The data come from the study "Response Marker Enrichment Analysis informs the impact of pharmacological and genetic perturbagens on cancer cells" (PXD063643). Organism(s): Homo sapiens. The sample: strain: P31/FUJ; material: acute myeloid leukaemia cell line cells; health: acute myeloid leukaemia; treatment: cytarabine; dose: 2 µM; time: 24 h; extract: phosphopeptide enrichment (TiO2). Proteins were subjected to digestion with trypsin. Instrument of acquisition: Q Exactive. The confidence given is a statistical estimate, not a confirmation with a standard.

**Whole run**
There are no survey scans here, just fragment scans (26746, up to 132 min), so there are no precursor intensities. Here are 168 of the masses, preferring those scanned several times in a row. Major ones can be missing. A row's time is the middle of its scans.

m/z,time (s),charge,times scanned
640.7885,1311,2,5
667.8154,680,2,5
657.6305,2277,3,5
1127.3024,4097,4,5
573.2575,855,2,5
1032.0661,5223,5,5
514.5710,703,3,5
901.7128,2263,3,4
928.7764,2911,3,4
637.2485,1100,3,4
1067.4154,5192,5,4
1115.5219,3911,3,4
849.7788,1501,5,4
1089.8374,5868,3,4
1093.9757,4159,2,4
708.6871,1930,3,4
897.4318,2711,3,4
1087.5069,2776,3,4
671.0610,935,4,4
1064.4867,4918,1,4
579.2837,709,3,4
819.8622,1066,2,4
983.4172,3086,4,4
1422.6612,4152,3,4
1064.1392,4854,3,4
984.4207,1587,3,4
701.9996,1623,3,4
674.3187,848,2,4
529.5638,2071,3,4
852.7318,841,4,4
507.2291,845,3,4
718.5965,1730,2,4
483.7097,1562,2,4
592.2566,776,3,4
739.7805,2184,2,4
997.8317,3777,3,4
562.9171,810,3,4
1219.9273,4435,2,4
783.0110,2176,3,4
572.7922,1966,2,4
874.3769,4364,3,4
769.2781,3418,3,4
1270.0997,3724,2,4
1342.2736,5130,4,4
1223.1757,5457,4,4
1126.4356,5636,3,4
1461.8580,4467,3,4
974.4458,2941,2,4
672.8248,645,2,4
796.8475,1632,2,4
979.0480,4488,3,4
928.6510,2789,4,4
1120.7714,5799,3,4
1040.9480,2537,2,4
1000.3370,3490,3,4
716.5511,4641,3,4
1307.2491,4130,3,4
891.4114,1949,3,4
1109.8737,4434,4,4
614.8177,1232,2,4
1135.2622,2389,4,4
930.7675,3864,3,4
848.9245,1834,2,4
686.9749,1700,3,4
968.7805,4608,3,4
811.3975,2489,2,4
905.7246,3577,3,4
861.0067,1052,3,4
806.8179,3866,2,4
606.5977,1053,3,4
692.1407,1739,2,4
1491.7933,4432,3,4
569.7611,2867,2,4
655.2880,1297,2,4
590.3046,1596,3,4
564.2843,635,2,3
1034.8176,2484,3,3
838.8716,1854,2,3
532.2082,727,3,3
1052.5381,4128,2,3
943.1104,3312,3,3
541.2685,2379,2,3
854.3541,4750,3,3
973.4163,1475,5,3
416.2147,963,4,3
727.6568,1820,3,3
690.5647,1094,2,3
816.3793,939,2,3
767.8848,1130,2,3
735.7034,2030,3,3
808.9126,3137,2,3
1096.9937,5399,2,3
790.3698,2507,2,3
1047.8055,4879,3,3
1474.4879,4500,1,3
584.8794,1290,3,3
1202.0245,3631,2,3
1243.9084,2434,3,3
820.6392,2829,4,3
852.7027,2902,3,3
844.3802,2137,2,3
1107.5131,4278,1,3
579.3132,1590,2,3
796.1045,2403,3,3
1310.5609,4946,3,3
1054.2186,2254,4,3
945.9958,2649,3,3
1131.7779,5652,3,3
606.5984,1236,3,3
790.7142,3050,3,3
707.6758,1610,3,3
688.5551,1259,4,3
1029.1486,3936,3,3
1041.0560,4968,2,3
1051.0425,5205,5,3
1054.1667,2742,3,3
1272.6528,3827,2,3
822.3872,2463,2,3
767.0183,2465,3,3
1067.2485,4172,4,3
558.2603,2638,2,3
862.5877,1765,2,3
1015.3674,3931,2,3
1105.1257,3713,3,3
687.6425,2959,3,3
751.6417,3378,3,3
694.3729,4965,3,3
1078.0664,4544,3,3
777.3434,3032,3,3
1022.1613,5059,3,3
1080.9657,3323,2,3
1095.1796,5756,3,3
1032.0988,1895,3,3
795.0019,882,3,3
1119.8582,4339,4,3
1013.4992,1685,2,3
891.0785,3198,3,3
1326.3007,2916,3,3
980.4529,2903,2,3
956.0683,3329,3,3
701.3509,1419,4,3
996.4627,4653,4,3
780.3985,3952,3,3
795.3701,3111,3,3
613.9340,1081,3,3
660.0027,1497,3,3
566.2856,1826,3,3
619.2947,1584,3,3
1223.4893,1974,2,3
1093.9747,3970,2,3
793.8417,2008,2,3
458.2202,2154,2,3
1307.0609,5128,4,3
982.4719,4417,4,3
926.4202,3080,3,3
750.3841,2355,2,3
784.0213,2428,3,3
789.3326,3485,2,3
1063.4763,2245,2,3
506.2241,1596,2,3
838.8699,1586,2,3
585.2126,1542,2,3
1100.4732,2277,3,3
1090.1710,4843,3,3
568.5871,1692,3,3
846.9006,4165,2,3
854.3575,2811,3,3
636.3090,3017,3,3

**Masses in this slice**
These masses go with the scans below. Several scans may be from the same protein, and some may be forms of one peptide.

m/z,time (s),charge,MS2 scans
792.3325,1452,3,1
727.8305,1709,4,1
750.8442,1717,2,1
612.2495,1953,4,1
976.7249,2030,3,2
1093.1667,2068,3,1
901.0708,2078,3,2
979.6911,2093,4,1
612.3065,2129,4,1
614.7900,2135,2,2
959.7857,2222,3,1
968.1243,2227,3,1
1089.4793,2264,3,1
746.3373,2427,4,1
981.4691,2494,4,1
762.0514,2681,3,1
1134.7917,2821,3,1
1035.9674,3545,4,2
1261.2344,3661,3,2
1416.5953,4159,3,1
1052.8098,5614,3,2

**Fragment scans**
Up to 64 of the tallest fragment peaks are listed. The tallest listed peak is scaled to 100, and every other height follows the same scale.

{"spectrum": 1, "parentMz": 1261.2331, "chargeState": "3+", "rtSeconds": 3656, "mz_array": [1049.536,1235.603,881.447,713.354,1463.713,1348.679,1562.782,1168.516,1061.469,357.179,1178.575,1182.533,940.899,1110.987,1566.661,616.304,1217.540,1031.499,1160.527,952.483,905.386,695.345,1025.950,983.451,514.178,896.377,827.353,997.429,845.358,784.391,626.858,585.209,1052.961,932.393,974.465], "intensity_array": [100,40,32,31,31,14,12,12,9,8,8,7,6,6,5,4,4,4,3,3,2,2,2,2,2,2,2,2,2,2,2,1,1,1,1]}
Best hit: APEGDDFLSLHAES[Phospho]DGEGALQVDLGEPAPAPPAADSR
Confidence: probable, 95%
Could also be: nothing close
What each peak is: {"y6": 616.304, "y7": 713.354, "y7++": 357.179, "y8": 784.391, "y9": 881.447, "y10": 952.483, "y11": 1049.536, "y12": 1178.575, "y13": 1235.603, "y14": 1348.679, "y15": 1463.713, "y16": 1562.782, "b6": 585.209, "b8": 845.358, "b9": 932.393, "b11": 1182.533, "y7-H2O": 695.345, "b8-H2O": 827.353, "b15-H3PO4": 1566.661, "b18-H3PO4++": 905.386, "b19-H3PO4++": 940.899, "b20-H3PO4++": 997.429, "b21-H3PO4++": 1061.469, "b22-H3PO4++": 1110.987, "b23-H3PO4++": 1168.516, "internal PEGDD": 514.178}

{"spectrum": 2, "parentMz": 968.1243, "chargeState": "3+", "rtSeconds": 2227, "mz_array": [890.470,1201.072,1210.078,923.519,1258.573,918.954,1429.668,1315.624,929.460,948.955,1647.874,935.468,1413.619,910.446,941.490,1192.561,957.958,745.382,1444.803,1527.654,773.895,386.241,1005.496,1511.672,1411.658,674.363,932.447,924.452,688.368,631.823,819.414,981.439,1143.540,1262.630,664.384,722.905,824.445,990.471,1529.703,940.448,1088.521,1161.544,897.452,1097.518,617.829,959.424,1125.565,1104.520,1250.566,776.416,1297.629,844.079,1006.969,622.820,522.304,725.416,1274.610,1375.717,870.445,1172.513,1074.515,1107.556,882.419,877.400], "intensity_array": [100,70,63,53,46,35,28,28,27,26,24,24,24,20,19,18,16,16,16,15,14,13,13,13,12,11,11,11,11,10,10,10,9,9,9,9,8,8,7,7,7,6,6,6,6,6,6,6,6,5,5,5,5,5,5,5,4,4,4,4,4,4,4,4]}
Best hit: KEKPELSEPSHLNGPSS[Phospho]DPEAAFLSR
Confidence: probable, 85%
Could also be: KEKPELSEPSHLNGPS[Phospho]SDPEAAFLSR [unlikely, 15%]
What each peak is (best match): {"y4": 522.304, "y6": 664.384, "y8": 890.470, "y9": 1005.496, "y10": 1172.513, "y13": 1413.619, "y14": 1527.654, "y18++": 981.439, "b3": 386.241, "b6": 725.416, "b8": 941.490, "b10": 1125.565, "b11": 1262.630, "b11++": 631.823, "b12": 1375.717, "b12++": 688.368, "b13++": 745.382, "b14++": 773.895, "b18++": 1006.969, "y10-H3PO4": 1074.515, "y11-H3PO4": 1161.544, "y13-H3PO4": 1315.624, "y14-H3PO4": 1429.668, "y18-H3PO4++": 932.447, "y23-H3PO4++": 1210.078, "y23-NH3++": 1250.566, "b8-NH3": 924.452, "b10-H2O": 1107.556, "b11-H2O++": 622.820, "b17-H2O++": 940.448, "b18-H3PO4++": 957.958, "p-H3PO4+++": 935.468}

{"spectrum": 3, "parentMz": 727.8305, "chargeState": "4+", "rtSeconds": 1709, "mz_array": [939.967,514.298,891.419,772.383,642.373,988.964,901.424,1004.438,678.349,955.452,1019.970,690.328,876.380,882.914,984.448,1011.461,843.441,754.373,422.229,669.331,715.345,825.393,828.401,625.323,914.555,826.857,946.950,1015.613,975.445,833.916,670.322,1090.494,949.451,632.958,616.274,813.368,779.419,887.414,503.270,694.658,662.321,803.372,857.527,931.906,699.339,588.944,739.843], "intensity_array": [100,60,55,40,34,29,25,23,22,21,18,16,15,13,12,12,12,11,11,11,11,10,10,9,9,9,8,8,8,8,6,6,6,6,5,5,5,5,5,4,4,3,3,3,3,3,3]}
Best hit: KVSMGKPDPLRDS[Phospho]GTDDQEEEPLER
Confidence: likely, 75%
Could also be: KVSMGKPDPLRDSGT[Phospho]DDQEEEPLER [unlikely, 15%]
What each peak is (best match): {"y4": 514.298, "y6": 772.383, "y7": 901.424, "b5": 503.270, "b8": 843.441, "b8++": 422.229, "b15++": 825.393, "b16++": 882.914, "b16+++": 588.944, "b18++": 1004.438, "y5-H2O": 625.323, "y6-H2O": 754.373, "y8-H2O": 1011.461, "y17-H3PO4++": 984.448, "y19-H3PO4++": 1090.494, "b16-H3PO4++": 833.916, "b17-H3PO4++": 891.419, "b17-NH3++": 931.906, "b18-H3PO4++": 955.452, "b19-H3PO4++": 1019.970}

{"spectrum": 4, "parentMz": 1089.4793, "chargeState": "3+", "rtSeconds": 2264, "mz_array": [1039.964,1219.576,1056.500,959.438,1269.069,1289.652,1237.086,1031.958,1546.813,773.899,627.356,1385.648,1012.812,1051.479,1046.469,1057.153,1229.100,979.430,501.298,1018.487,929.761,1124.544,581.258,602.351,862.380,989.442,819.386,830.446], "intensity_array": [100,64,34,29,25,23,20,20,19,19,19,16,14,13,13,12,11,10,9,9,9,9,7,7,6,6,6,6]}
Best hit: GPLNS[Phospho]ESSNQS[Phospho]LC[Carbamidomethyl]SVGSLSDKEVETPEKK
Confidence: unlikely, 5%
Could also be: GPLNSES[Phospho]SNQS[Phospho]LC[Carbamidomethyl]SVGSLSDKEVETPEKK [unlikely, 5%]; GPLNSESS[Phospho]NQS[Phospho]LC[Carbamidomethyl]SVGSLSDKEVETPEKK [unlikely, 5%]; GPLNSES[Phospho]S[Phospho]NQSLC[Carbamidomethyl]SVGSLSDKEVETPEKK [unlikely, 5%]
What each peak is (best match): {"y4": 501.298, "y5": 602.351, "y7": 830.446, "y11": 1289.652, "y14": 1546.813, "y14++": 773.899}

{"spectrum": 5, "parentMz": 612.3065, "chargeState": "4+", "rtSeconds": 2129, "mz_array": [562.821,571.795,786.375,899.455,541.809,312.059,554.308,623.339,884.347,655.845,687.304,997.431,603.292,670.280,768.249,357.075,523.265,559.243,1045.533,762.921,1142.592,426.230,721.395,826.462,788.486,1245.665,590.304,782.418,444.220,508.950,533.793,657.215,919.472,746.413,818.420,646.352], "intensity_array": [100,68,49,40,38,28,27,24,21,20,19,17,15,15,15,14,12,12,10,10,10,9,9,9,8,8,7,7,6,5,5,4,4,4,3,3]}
Best hit: AKS[Phospho]ELTLTPDPAPPMAHSPLHR
Confidence: likely, 65%
Could also be: AKSELTLT[Phospho]PDPAPPMAHSPLHR [unlikely, 15%]; AKSELT[Phospho]LTPDPAPPMAHSPLHR [unlikely, 5%]
What each peak is (best match): {"y6": 746.413, "y9": 1045.533, "y9++": 523.265, "y10": 1142.592, "y10++": 571.795, "y12++": 655.845, "y17++": 919.472, "b8-H3PO4": 826.462}

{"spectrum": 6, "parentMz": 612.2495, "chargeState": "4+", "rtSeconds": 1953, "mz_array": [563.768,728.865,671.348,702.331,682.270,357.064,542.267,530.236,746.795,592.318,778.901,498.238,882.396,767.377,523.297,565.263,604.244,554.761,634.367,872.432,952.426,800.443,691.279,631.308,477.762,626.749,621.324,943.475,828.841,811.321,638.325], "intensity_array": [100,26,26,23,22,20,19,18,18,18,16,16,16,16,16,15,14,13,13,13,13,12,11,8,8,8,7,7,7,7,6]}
Best hit: no confident match

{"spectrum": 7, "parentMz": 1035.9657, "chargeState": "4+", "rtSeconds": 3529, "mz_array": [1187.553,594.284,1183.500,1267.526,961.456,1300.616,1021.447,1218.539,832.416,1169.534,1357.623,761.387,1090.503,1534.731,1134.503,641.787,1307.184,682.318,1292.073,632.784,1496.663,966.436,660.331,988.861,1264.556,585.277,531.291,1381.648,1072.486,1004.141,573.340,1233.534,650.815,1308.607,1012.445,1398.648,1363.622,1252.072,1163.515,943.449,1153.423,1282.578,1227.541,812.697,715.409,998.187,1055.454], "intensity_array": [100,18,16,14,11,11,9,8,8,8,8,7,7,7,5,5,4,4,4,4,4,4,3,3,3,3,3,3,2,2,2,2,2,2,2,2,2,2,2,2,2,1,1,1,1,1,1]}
Best hit: AAPPPPALT[Phospho]PDSQTVDSSC[Carbamidomethyl]KT[Phospho]PEVSFLPEEATEEAGVR
Confidence: unlikely, 25%
Could also be: AAPPPPALT[Phospho]PDSQTVDSS[Phospho]C[Carbamidomethyl]KTPEVSFLPEEATEEAGVR [unlikely, 10%]; AAPPPPALT[Phospho]PDSQTVDS[Phospho]SC[Carbamidomethyl]KTPEVSFLPEEATEEAGVR [unlikely, 10%]; AAPPPPALTPDS[Phospho]QTVDSSC[Carbamidomethyl]KT[Phospho]PEVSFLPEEATEEAGVR [unlikely, 5%]
What each peak is (best match): {"y6": 660.331, "y7": 761.387, "y8": 832.416, "y9": 961.456, "y10": 1090.503, "y11": 1187.553, "y11++": 594.284, "y12": 1300.616, "y12++": 650.815, "y14": 1534.731, "y22++": 1252.072, "b6": 531.291, "b8": 715.409, "y9-H2O": 943.449, "y10-H2O": 1072.486, "y11-H2O": 1169.534, "y11-H2O++": 585.277, "y18-NH3++": 1012.445, "internal PPPPAL": 573.340}

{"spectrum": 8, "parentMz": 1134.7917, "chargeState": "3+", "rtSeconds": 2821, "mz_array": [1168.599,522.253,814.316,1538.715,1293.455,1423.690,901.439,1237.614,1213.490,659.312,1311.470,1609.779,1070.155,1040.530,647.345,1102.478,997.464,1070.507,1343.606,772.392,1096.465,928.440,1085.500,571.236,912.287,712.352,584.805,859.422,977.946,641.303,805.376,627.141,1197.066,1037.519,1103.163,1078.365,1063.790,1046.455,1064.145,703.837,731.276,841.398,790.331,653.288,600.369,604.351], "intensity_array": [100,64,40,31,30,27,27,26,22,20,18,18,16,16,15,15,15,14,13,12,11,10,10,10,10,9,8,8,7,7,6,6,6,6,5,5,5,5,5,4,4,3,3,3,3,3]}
Best hit: C[Carbamidomethyl]DDSPRT[Phospho]PSNTPSAEADWS[Phospho]PGLELHPDYK
Confidence: likely, 75%
Could also be: C[Carbamidomethyl]DDS[Phospho]PRTPSNTPSAEADWS[Phospho]PGLELHPDYK [unlikely, 15%]
What each peak is (best match): {"y4": 522.253, "y5": 659.312, "y6": 772.392, "y7": 901.439, "y10": 1168.599, "y10++": 584.805, "y18++": 1046.455, "b6": 731.276, "b7": 912.287, "b11": 1311.470, "y5-H2O": 641.303, "y11-H3PO4": 1237.614, "y12-H3PO4": 1423.690, "y12-H3PO4++": 712.352, "y13-H3PO4": 1538.715, "y14-H3PO4": 1609.779, "y14-H3PO4++": 805.376, "y18-H3PO4++": 997.464, "y22-H3PO4++": 1197.066, "b7-H3PO4": 814.316, "b9-H2O": 1078.365, "b11-H3PO4": 1213.490, "b11-H2O": 1293.455, "internal PSAEAD": 571.236, "internal PGLELH": 647.345}

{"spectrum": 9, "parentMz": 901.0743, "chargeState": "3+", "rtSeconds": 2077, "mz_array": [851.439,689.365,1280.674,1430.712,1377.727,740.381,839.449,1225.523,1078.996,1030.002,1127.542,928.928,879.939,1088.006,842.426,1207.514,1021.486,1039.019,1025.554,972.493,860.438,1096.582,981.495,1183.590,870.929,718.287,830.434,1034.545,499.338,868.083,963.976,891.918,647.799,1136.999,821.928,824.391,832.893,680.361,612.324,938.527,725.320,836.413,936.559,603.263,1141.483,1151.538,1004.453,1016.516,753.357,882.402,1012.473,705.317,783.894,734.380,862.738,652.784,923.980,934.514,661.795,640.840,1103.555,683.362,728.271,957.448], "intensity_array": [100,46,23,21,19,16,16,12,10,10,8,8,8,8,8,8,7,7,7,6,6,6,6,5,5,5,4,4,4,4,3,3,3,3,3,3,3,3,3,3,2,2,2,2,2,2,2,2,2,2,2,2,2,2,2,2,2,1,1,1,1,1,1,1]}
Best hit: S[Phospho]RS[Phospho]PLDKDTYPPSASVVGASVGGHR as its M+1 isotope
Confidence: probable, 90%
Could also be: nothing close
What each peak is: {"y6": 612.324, "y7": 683.362, "y8": 740.381, "y9": 839.449, "y10": 938.527, "y11": 1025.554, "y12": 1096.582, "y14": 1280.674, "y14++": 640.840, "y15": 1377.727, "y15++": 689.365, "y15-H2O++": 680.361, "b5-H3PO4": 603.263, "b6-H3PO4": 718.287, "b10-H3PO4": 1225.523, "b11-H3PO4++": 661.795, "b16-H3PO4++": 882.402, "p-H3PO4+++": 868.083}

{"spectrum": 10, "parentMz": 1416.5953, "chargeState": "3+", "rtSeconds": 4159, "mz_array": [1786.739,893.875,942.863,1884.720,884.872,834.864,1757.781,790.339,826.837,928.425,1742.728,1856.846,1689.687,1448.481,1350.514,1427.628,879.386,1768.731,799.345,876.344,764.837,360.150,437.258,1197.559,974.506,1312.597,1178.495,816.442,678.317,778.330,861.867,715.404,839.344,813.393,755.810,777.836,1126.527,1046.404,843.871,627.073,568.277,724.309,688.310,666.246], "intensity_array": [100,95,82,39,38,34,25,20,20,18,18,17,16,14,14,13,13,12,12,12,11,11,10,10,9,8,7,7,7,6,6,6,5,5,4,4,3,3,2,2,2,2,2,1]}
Best hit: LGLGIDEDDPTADDTSAAVTEEM[Oxidation]PPLEGDDDTS[Phospho]RMEEVD as its M+1 isotope
Confidence: possible, 60%
Could also be: LGLGIDEDDPTADDTSAAVTEEM[Oxidation]PPLEGDDDT[Phospho]SRMEEVD as its M+1 isotope [unlikely, 30%]
What each peak is (best match): {"y6": 778.330, "y8": 1046.404, "y12": 1448.481, "y16": 1884.720, "y16++": 942.863, "b8": 813.393, "b9": 928.425, "b11": 1126.527, "b12": 1197.559, "b13": 1312.597, "b14": 1427.628, "b18": 1757.781, "b19": 1856.846, "y12-H3PO4": 1350.514, "y15-H3PO4": 1689.687, "y16-H3PO4": 1786.739, "y16-H3PO4++": 893.875}

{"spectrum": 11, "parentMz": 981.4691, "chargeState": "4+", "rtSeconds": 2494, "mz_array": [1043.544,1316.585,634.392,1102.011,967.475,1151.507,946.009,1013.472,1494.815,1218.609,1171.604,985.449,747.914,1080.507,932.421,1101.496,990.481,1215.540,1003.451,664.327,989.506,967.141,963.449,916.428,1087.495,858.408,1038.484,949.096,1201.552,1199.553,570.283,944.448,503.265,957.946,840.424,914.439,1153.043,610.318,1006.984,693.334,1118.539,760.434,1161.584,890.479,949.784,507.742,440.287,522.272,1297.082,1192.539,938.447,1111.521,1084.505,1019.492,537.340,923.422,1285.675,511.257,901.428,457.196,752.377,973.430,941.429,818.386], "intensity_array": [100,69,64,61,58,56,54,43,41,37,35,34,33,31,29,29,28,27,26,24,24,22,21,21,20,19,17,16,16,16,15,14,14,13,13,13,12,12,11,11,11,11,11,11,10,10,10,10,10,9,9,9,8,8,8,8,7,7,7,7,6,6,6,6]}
Best hit: GAAAADLLSSS[Phospho]PESQHGGTQSPGGGQPLLQPTKVDAAEGR
Confidence: unlikely, 30%
Could also be: GAAAADLLSSSPESQHGGTQS[Phospho]PGGGQPLLQPTKVDAAEGR [unlikely, 15%]; GAAAADLLSSSPES[Phospho]QHGGTQSPGGGQPLLQPTKVDAAEGR [unlikely, 15%]; GAAAADLLS[Phospho]SSPESQHGGTQSPGGGQPLLQPTKVDAAEGR [unlikely, 10%]
What each peak is (best match): {"y5": 503.265, "y10": 1043.544, "y10++": 522.272, "y11": 1171.604, "y14": 1494.815, "y14++": 747.914, "y19++": 946.009, "y20++": 989.506, "y29+++": 967.141, "y33+++": 1118.539, "b6": 457.196, "b7": 570.283, "b20++": 973.430, "b25-H3PO4++": 1102.011, "y29+++ isotope": 967.475}

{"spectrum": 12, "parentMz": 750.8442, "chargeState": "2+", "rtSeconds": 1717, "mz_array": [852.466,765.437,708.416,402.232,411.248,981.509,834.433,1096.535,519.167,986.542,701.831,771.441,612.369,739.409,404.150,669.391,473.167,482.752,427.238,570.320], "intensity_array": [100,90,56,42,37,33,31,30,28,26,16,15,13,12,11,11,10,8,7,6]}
Best hit: MESGDEAAIERHR
Confidence: possible, 60%
Could also be: nothing close
What each peak is: {"y7": 852.466, "y8": 981.509, "y9": 1096.535, "y8-NH3++": 482.752}

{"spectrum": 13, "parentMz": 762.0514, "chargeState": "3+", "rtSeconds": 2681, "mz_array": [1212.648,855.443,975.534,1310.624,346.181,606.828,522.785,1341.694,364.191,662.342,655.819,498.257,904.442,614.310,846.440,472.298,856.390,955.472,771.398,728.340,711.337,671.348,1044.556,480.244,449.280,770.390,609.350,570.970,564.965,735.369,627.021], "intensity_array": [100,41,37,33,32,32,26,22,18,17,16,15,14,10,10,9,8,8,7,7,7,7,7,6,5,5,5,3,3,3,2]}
Best hit: LSYLPATVEPAS[Phospho]PTPAHSLPR
Confidence: probable, 90%
Could also be: nothing close
What each peak is: {"y5": 609.350, "y9": 975.534, "y12": 1310.624, "y12++": 655.819, "y17++": 904.442, "b3": 364.191, "y10-H3PO4": 1044.556, "y10-H3PO4++": 522.785, "y12-H3PO4": 1212.648, "y12-H3PO4++": 606.828, "y13-H3PO4": 1341.694, "y13-H3PO4++": 671.348, "y13-H2O++": 711.337, "y15-H3PO4++": 771.398, "y17-H3PO4++": 855.443, "b3-H2O": 346.181, "internal PATVE": 498.257}

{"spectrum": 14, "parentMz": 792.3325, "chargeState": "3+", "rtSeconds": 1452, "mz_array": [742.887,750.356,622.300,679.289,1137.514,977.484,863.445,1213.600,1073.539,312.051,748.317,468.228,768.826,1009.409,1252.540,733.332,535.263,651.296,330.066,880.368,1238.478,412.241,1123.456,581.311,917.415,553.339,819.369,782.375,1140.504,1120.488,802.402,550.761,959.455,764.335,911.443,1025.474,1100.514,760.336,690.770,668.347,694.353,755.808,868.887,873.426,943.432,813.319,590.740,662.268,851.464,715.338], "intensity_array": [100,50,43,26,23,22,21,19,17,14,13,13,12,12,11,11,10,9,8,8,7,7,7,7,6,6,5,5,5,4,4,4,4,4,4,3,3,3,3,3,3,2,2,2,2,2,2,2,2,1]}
Best hit: RNS[Phospho]QISNENDC[Carbamidomethyl]NLQSC[Carbamidomethyl]SLR
Confidence: confident, 99%
Could also be: nothing close
What each peak is: {"y4": 535.263, "y5": 622.300, "y6": 750.356, "y7": 863.445, "y8": 977.484, "y9": 1137.514, "y10": 1252.540, "y12++": 748.317, "b5": 679.289, "b7": 880.368, "b8": 1009.409, "b9": 1123.456, "b10": 1238.478, "b13++": 813.319, "y6-NH3": 733.332, "y9-NH3": 1120.488, "b4-H3PO4": 468.228, "b5-H3PO4": 581.311, "b5-NH3": 662.268, "b6-H3PO4": 668.347, "b9-H3PO4": 1025.474, "b10-H3PO4": 1140.504, "b13-H3PO4++": 764.335, "a5": 651.296}

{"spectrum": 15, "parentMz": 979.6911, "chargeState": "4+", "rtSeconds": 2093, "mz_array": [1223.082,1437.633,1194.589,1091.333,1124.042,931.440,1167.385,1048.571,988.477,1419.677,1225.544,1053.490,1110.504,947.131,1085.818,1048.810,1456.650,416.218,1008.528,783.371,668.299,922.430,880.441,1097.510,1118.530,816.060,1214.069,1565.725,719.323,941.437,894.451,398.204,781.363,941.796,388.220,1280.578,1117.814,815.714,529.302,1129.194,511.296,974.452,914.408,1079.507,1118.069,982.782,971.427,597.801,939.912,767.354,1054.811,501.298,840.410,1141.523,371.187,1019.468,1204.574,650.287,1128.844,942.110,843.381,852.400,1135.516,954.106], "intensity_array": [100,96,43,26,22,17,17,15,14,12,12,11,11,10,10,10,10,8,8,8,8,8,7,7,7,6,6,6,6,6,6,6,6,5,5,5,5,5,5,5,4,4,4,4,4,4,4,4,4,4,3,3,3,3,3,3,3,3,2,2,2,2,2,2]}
Best hit: SGSALLQS[Phospho]QSSTEDPKDEPAELKPDSEDLSSQSSASK
Confidence: unlikely, 25%
Could also be: SGSALLQSQS[Phospho]STEDPKDEPAELKPDSEDLSSQSSASK [unlikely, 25%]; SGSALLQSQSS[Phospho]TEDPKDEPAELKPDSEDLSSQSSASK [unlikely, 25%]; SGSALLQSQSST[Phospho]EDPKDEPAELKPDSEDLSSQSSASK [unlikely, 10%]
What each peak is (best match): {"y8": 781.363, "y9": 894.451, "y12": 1225.544, "y14": 1437.633, "y14++": 719.323, "y15": 1565.725, "y15++": 783.371, "y19++": 988.477, "y21++": 1110.504, "y23++": 1223.082, "y23+++": 815.714, "y24++": 1280.578, "b5": 416.218, "b6": 529.302, "y18-NH3++": 931.440, "y23-H2O++": 1214.069, "b5-H2O": 398.204, "b6-H2O": 511.296, "a5": 388.220, "a6": 501.298}

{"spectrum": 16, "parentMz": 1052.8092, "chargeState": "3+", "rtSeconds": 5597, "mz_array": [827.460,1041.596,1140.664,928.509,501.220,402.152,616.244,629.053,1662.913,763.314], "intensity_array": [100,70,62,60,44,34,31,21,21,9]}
Best hit: [Acetyl]-TEEVDFLGQDSDGGS[Phospho]EEVVLTPAELIER
Confidence: possible, 45%
Could also be: [Acetyl]-TEEVDFLGQDS[Phospho]DGGSEEVVLTPAELIER [possible, 40%]
What each peak is (best match): {"y7": 827.460, "y8": 928.509, "y9": 1041.596, "y10": 1140.664, "b3": 402.152, "b4": 501.220, "b5": 616.244, "b6": 763.314}

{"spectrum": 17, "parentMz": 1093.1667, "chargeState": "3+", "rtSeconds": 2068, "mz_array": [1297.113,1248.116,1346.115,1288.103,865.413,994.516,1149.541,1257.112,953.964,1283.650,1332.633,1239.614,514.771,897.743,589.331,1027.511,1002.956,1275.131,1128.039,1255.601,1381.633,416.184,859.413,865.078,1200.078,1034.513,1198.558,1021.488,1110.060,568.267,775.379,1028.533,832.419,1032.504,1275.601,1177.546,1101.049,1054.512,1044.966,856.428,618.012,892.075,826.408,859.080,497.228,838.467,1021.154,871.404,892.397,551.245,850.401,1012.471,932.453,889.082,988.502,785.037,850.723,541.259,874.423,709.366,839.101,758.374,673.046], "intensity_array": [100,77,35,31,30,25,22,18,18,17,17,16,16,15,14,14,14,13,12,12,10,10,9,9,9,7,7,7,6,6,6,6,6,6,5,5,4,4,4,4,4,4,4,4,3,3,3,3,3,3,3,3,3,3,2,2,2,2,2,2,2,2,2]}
Best hit: GTQEVAPPTPLT[Phospho]PTSHTANTS[Phospho]PRPVSGMER as its M+1 isotope
Confidence: possible, 60%
Could also be: GTQEVAPPT[Phospho]PLTPTSHTANTS[Phospho]PRPVSGMER as its M+1 isotope [unlikely, 10%]; GTQEVAPPTPLT[Phospho]PTS[Phospho]HTANTSPRPVSGMER as its M+1 isotope [unlikely, 5%]
What each peak is (best match): {"y7": 775.379, "y9": 1028.533, "y9++": 514.771, "y18++": 1002.956, "y24++": 1346.115, "y25++": 1381.633, "b4": 416.184, "y18-H3PO4++": 953.964, "y21-H3PO4++": 1149.541, "y22-H3PO4++": 1200.078, "y24-H3PO4++": 1297.113, "y25-H3PO4++": 1332.633, "b6-H2O": 568.267}

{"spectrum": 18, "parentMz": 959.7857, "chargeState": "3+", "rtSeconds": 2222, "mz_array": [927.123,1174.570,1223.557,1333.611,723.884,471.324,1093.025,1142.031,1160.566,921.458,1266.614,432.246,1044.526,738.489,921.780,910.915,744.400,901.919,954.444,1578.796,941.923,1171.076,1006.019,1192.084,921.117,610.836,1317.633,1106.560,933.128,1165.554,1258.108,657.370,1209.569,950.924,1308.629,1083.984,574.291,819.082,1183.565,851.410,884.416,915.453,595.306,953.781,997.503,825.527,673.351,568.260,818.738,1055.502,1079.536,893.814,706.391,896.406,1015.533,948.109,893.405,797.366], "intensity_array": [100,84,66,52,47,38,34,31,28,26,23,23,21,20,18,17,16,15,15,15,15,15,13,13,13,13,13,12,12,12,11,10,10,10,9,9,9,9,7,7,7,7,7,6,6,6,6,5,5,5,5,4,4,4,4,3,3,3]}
Best hit: [Gln->pyro-Glu]-QVDLESNPQNRS[Phospho]PESRPSVVYPSTK
Confidence: probable, 90%
Could also be: nothing close
What each peak is: {"y4": 432.246, "y5": 595.306, "y11++": 610.836, "y13++": 723.884, "y22+++": 851.410, "b5": 568.260, "b16++": 950.924, "b20++": 1142.031, "b21++": 1223.557, "y18-H3PO4++": 1006.019, "y20-H3PO4++": 1106.560, "y21-H3PO4++": 1171.076, "b12-H3PO4": 1333.611, "b16-H3PO4++": 901.919, "b19-NH3++": 1083.984, "b20-H3PO4++": 1093.025, "b21-H3PO4++": 1174.570, "b23-H3PO4++": 1266.614, "p-H3PO4+++": 927.123, "p-H2O+++": 953.781}

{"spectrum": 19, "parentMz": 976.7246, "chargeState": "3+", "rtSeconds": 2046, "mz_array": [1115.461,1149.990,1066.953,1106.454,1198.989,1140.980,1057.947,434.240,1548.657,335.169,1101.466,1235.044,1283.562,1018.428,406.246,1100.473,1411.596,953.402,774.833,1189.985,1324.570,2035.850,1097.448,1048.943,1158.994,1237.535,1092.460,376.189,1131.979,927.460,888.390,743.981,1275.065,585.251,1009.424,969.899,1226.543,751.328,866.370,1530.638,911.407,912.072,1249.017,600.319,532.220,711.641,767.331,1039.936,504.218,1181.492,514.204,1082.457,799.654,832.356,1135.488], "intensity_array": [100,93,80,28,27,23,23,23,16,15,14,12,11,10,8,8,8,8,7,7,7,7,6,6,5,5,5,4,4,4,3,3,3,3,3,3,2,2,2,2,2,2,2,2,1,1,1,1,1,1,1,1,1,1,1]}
Best hit: S[Phospho]PPAVPS[Phospho]PPSSTDHSSHFSNFNDNSR
Confidence: confident, 99%
Could also be: nothing close
What each peak is: {"y3": 376.189, "y7": 866.370, "y8": 953.402, "y9": 1100.473, "y10": 1237.535, "y11": 1324.570, "y12": 1411.596, "y13": 1548.657, "y13++": 774.833, "y14++": 832.356, "y17++": 969.899, "y18": 2035.850, "y18++": 1018.428, "y19++": 1066.953, "y21++": 1198.989, "b5": 532.220, "y9-H2O": 1082.457, "y13-H2O": 1530.638, "y18-H2O++": 1009.424, "y19-H2O++": 1057.947, "y20-H3PO4++": 1101.466, "y21-H3PO4++": 1149.990, "y21-H2O++": 1189.985, "y23-H3PO4++": 1235.044, "y24-H3PO4++": 1283.562, "b4-H3PO4": 335.169, "b5-H3PO4": 434.240, "b5-H2O": 514.204, "b20-H3PO4++": 1039.936, "a5": 504.218, "internal PPSSTD": 585.251}

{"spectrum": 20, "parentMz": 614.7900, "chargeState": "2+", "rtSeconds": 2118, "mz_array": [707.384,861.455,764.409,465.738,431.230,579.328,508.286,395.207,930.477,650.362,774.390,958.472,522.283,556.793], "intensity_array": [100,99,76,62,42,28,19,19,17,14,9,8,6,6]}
Best hit: SLS[Phospho]PGGAALGYR
Confidence: confident, 98%
Could also be: nothing close
What each peak is: {"y3": 395.207, "y4": 508.286, "y5": 579.328, "y6": 650.362, "y7": 707.384, "y8": 764.409, "y9": 861.455, "y9++": 431.230, "y10-H3PO4": 930.477, "y10-H3PO4++": 465.738, "y11-H3PO4++": 522.283}

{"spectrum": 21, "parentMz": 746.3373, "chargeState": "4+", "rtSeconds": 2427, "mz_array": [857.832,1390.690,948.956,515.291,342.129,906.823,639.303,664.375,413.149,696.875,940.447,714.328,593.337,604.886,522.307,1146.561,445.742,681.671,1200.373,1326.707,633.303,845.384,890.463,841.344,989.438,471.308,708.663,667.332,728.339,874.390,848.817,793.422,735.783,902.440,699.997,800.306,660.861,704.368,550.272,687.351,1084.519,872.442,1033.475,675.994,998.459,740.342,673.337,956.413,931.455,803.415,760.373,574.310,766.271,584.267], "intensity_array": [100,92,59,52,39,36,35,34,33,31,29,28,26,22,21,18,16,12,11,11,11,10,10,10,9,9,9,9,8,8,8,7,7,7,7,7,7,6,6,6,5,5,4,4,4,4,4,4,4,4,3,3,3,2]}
Best hit: KEKPELS[Phospho]EPS[Phospho]HLNGPSSDPEAAFLSR
Confidence: unlikely, 35%
Could also be: KEKPELS[Phospho]EPSHLNGPS[Phospho]SDPEAAFLSR [unlikely, 10%]; KEKPELS[Phospho]EPSHLNGPSS[Phospho]DPEAAFLSR [unlikely, 10%]; KEKPELSEPS[Phospho]HLNGPS[Phospho]SDPEAAFLSR [unlikely, 10%]
What each peak is (best match): {"y4": 522.307, "y5": 593.337, "y6": 664.375, "y7": 793.422, "y8": 890.463, "y8++": 445.742, "y13++": 667.332, "b17++": 989.438, "b7-H2O": 874.390, "b17-H3PO4++": 940.447}

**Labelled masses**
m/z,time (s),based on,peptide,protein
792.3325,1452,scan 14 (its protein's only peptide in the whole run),RNS[Phospho]QISNENDC[Carbamidomethyl]NLQSC[Carbamidomethyl]SLR,RMI1 (rests on one peptide)
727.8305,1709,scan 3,KVSMGKPDPLRDS[Phospho]GTDDQEEEPLER (site uncertain),RNASEH2C
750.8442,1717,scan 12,MESGDEAAIERHR (uncertain),"RNASEH2C, if the peptide is right"
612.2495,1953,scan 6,unassigned,-
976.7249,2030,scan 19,S[Phospho]PPAVPS[Phospho]PPSSTDHSSHFSNFNDNSR,HELZ
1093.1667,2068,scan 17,GTQEVAPPTPLT[Phospho]PTSHTANTS[Phospho]PRPVSGMER as its M+1 isotope (uncertain),"CSNK1D (or a close relative), if the peptide is right"
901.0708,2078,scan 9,S[Phospho]RS[Phospho]PLDKDTYPPSASVVGASVGGHR as its M+1 isotope,RBM15
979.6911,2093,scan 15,SGSALLQS[Phospho]QSSTEDPKDEPAELKPDSEDLSSQSSASK (site uncertain),RNF20
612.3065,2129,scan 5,AKS[Phospho]ELTLTPDPAPPMAHSPLHR (site uncertain),SPHK2
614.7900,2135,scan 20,SLS[Phospho]PGGAALGYR,RBM15
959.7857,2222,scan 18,[Gln->pyro-Glu]-QVDLESNPQNRS[Phospho]PESRPSVVYPSTK,HELZ
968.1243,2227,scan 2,KEKPELSEPSHLNGPSS[Phospho]DPEAAFLSR (site uncertain),WNK1
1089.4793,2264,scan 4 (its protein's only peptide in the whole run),GPLNS[Phospho]ESSNQS[Phospho]LC[Carbamidomethyl]SVGSLSDKEVETPEKK (only a guess),"TLK2, if the peptide is right (rests on one peptide)"
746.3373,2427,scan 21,KEKPELS[Phospho]EPS[Phospho]HLNGPSSDPEAAFLSR (only a guess),"WNK1, if the peptide is right"
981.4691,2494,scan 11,GAAAADLLSSS[Phospho]PESQHGGTQSPGGGQPLLQPTKVDAAEGR (only a guess),"PTPN23, if the peptide is right"
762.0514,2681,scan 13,LSYLPATVEPAS[Phospho]PTPAHSLPR,SPHK2
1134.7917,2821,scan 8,C[Carbamidomethyl]DDSPRT[Phospho]PSNTPSAEADWS[Phospho]PGLELHPDYK (site uncertain),SAMHD1
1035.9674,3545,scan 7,AAPPPPALT[Phospho]PDSQTVDSSC[Carbamidomethyl]KT[Phospho]PEVSFLPEEATEEAGVR (only a guess),"SCAF1, if the peptide is right"
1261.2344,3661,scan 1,APEGDDFLSLHAES[Phospho]DGEGALQVDLGEPAPAPPAADSR,SCAF1
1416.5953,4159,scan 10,LGLGIDEDDPTADDTSAAVTEEM[Oxidation]PPLEGDDDTS[Phospho]RMEEVD as its M+1 isotope (site uncertain),HSP90AA1
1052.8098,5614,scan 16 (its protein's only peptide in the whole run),[Acetyl]-TEEVDFLGQDSDGGS[Phospho]EEVVLTPAELIER (site uncertain),GINS4 (rests on one peptide)

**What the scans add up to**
- Scans 5 and 13: 2 peptides of Sphingosine kinase 2 (SPHK2, Q9NRA0). These scans cover residues 376-418 of its 654 residues.
- Scans 9 and 20: 2 peptides of RNA-binding protein 15 (RBM15, Q96T37). These scans cover residues 257-281 and 292-303 of its 977 residues.
- Scans 18 and 19: 2 peptides of Probable helicase with zinc finger domain (HELZ, P42694). These scans cover residues 1306-1330 and 1614-1639 of its 1942 residues.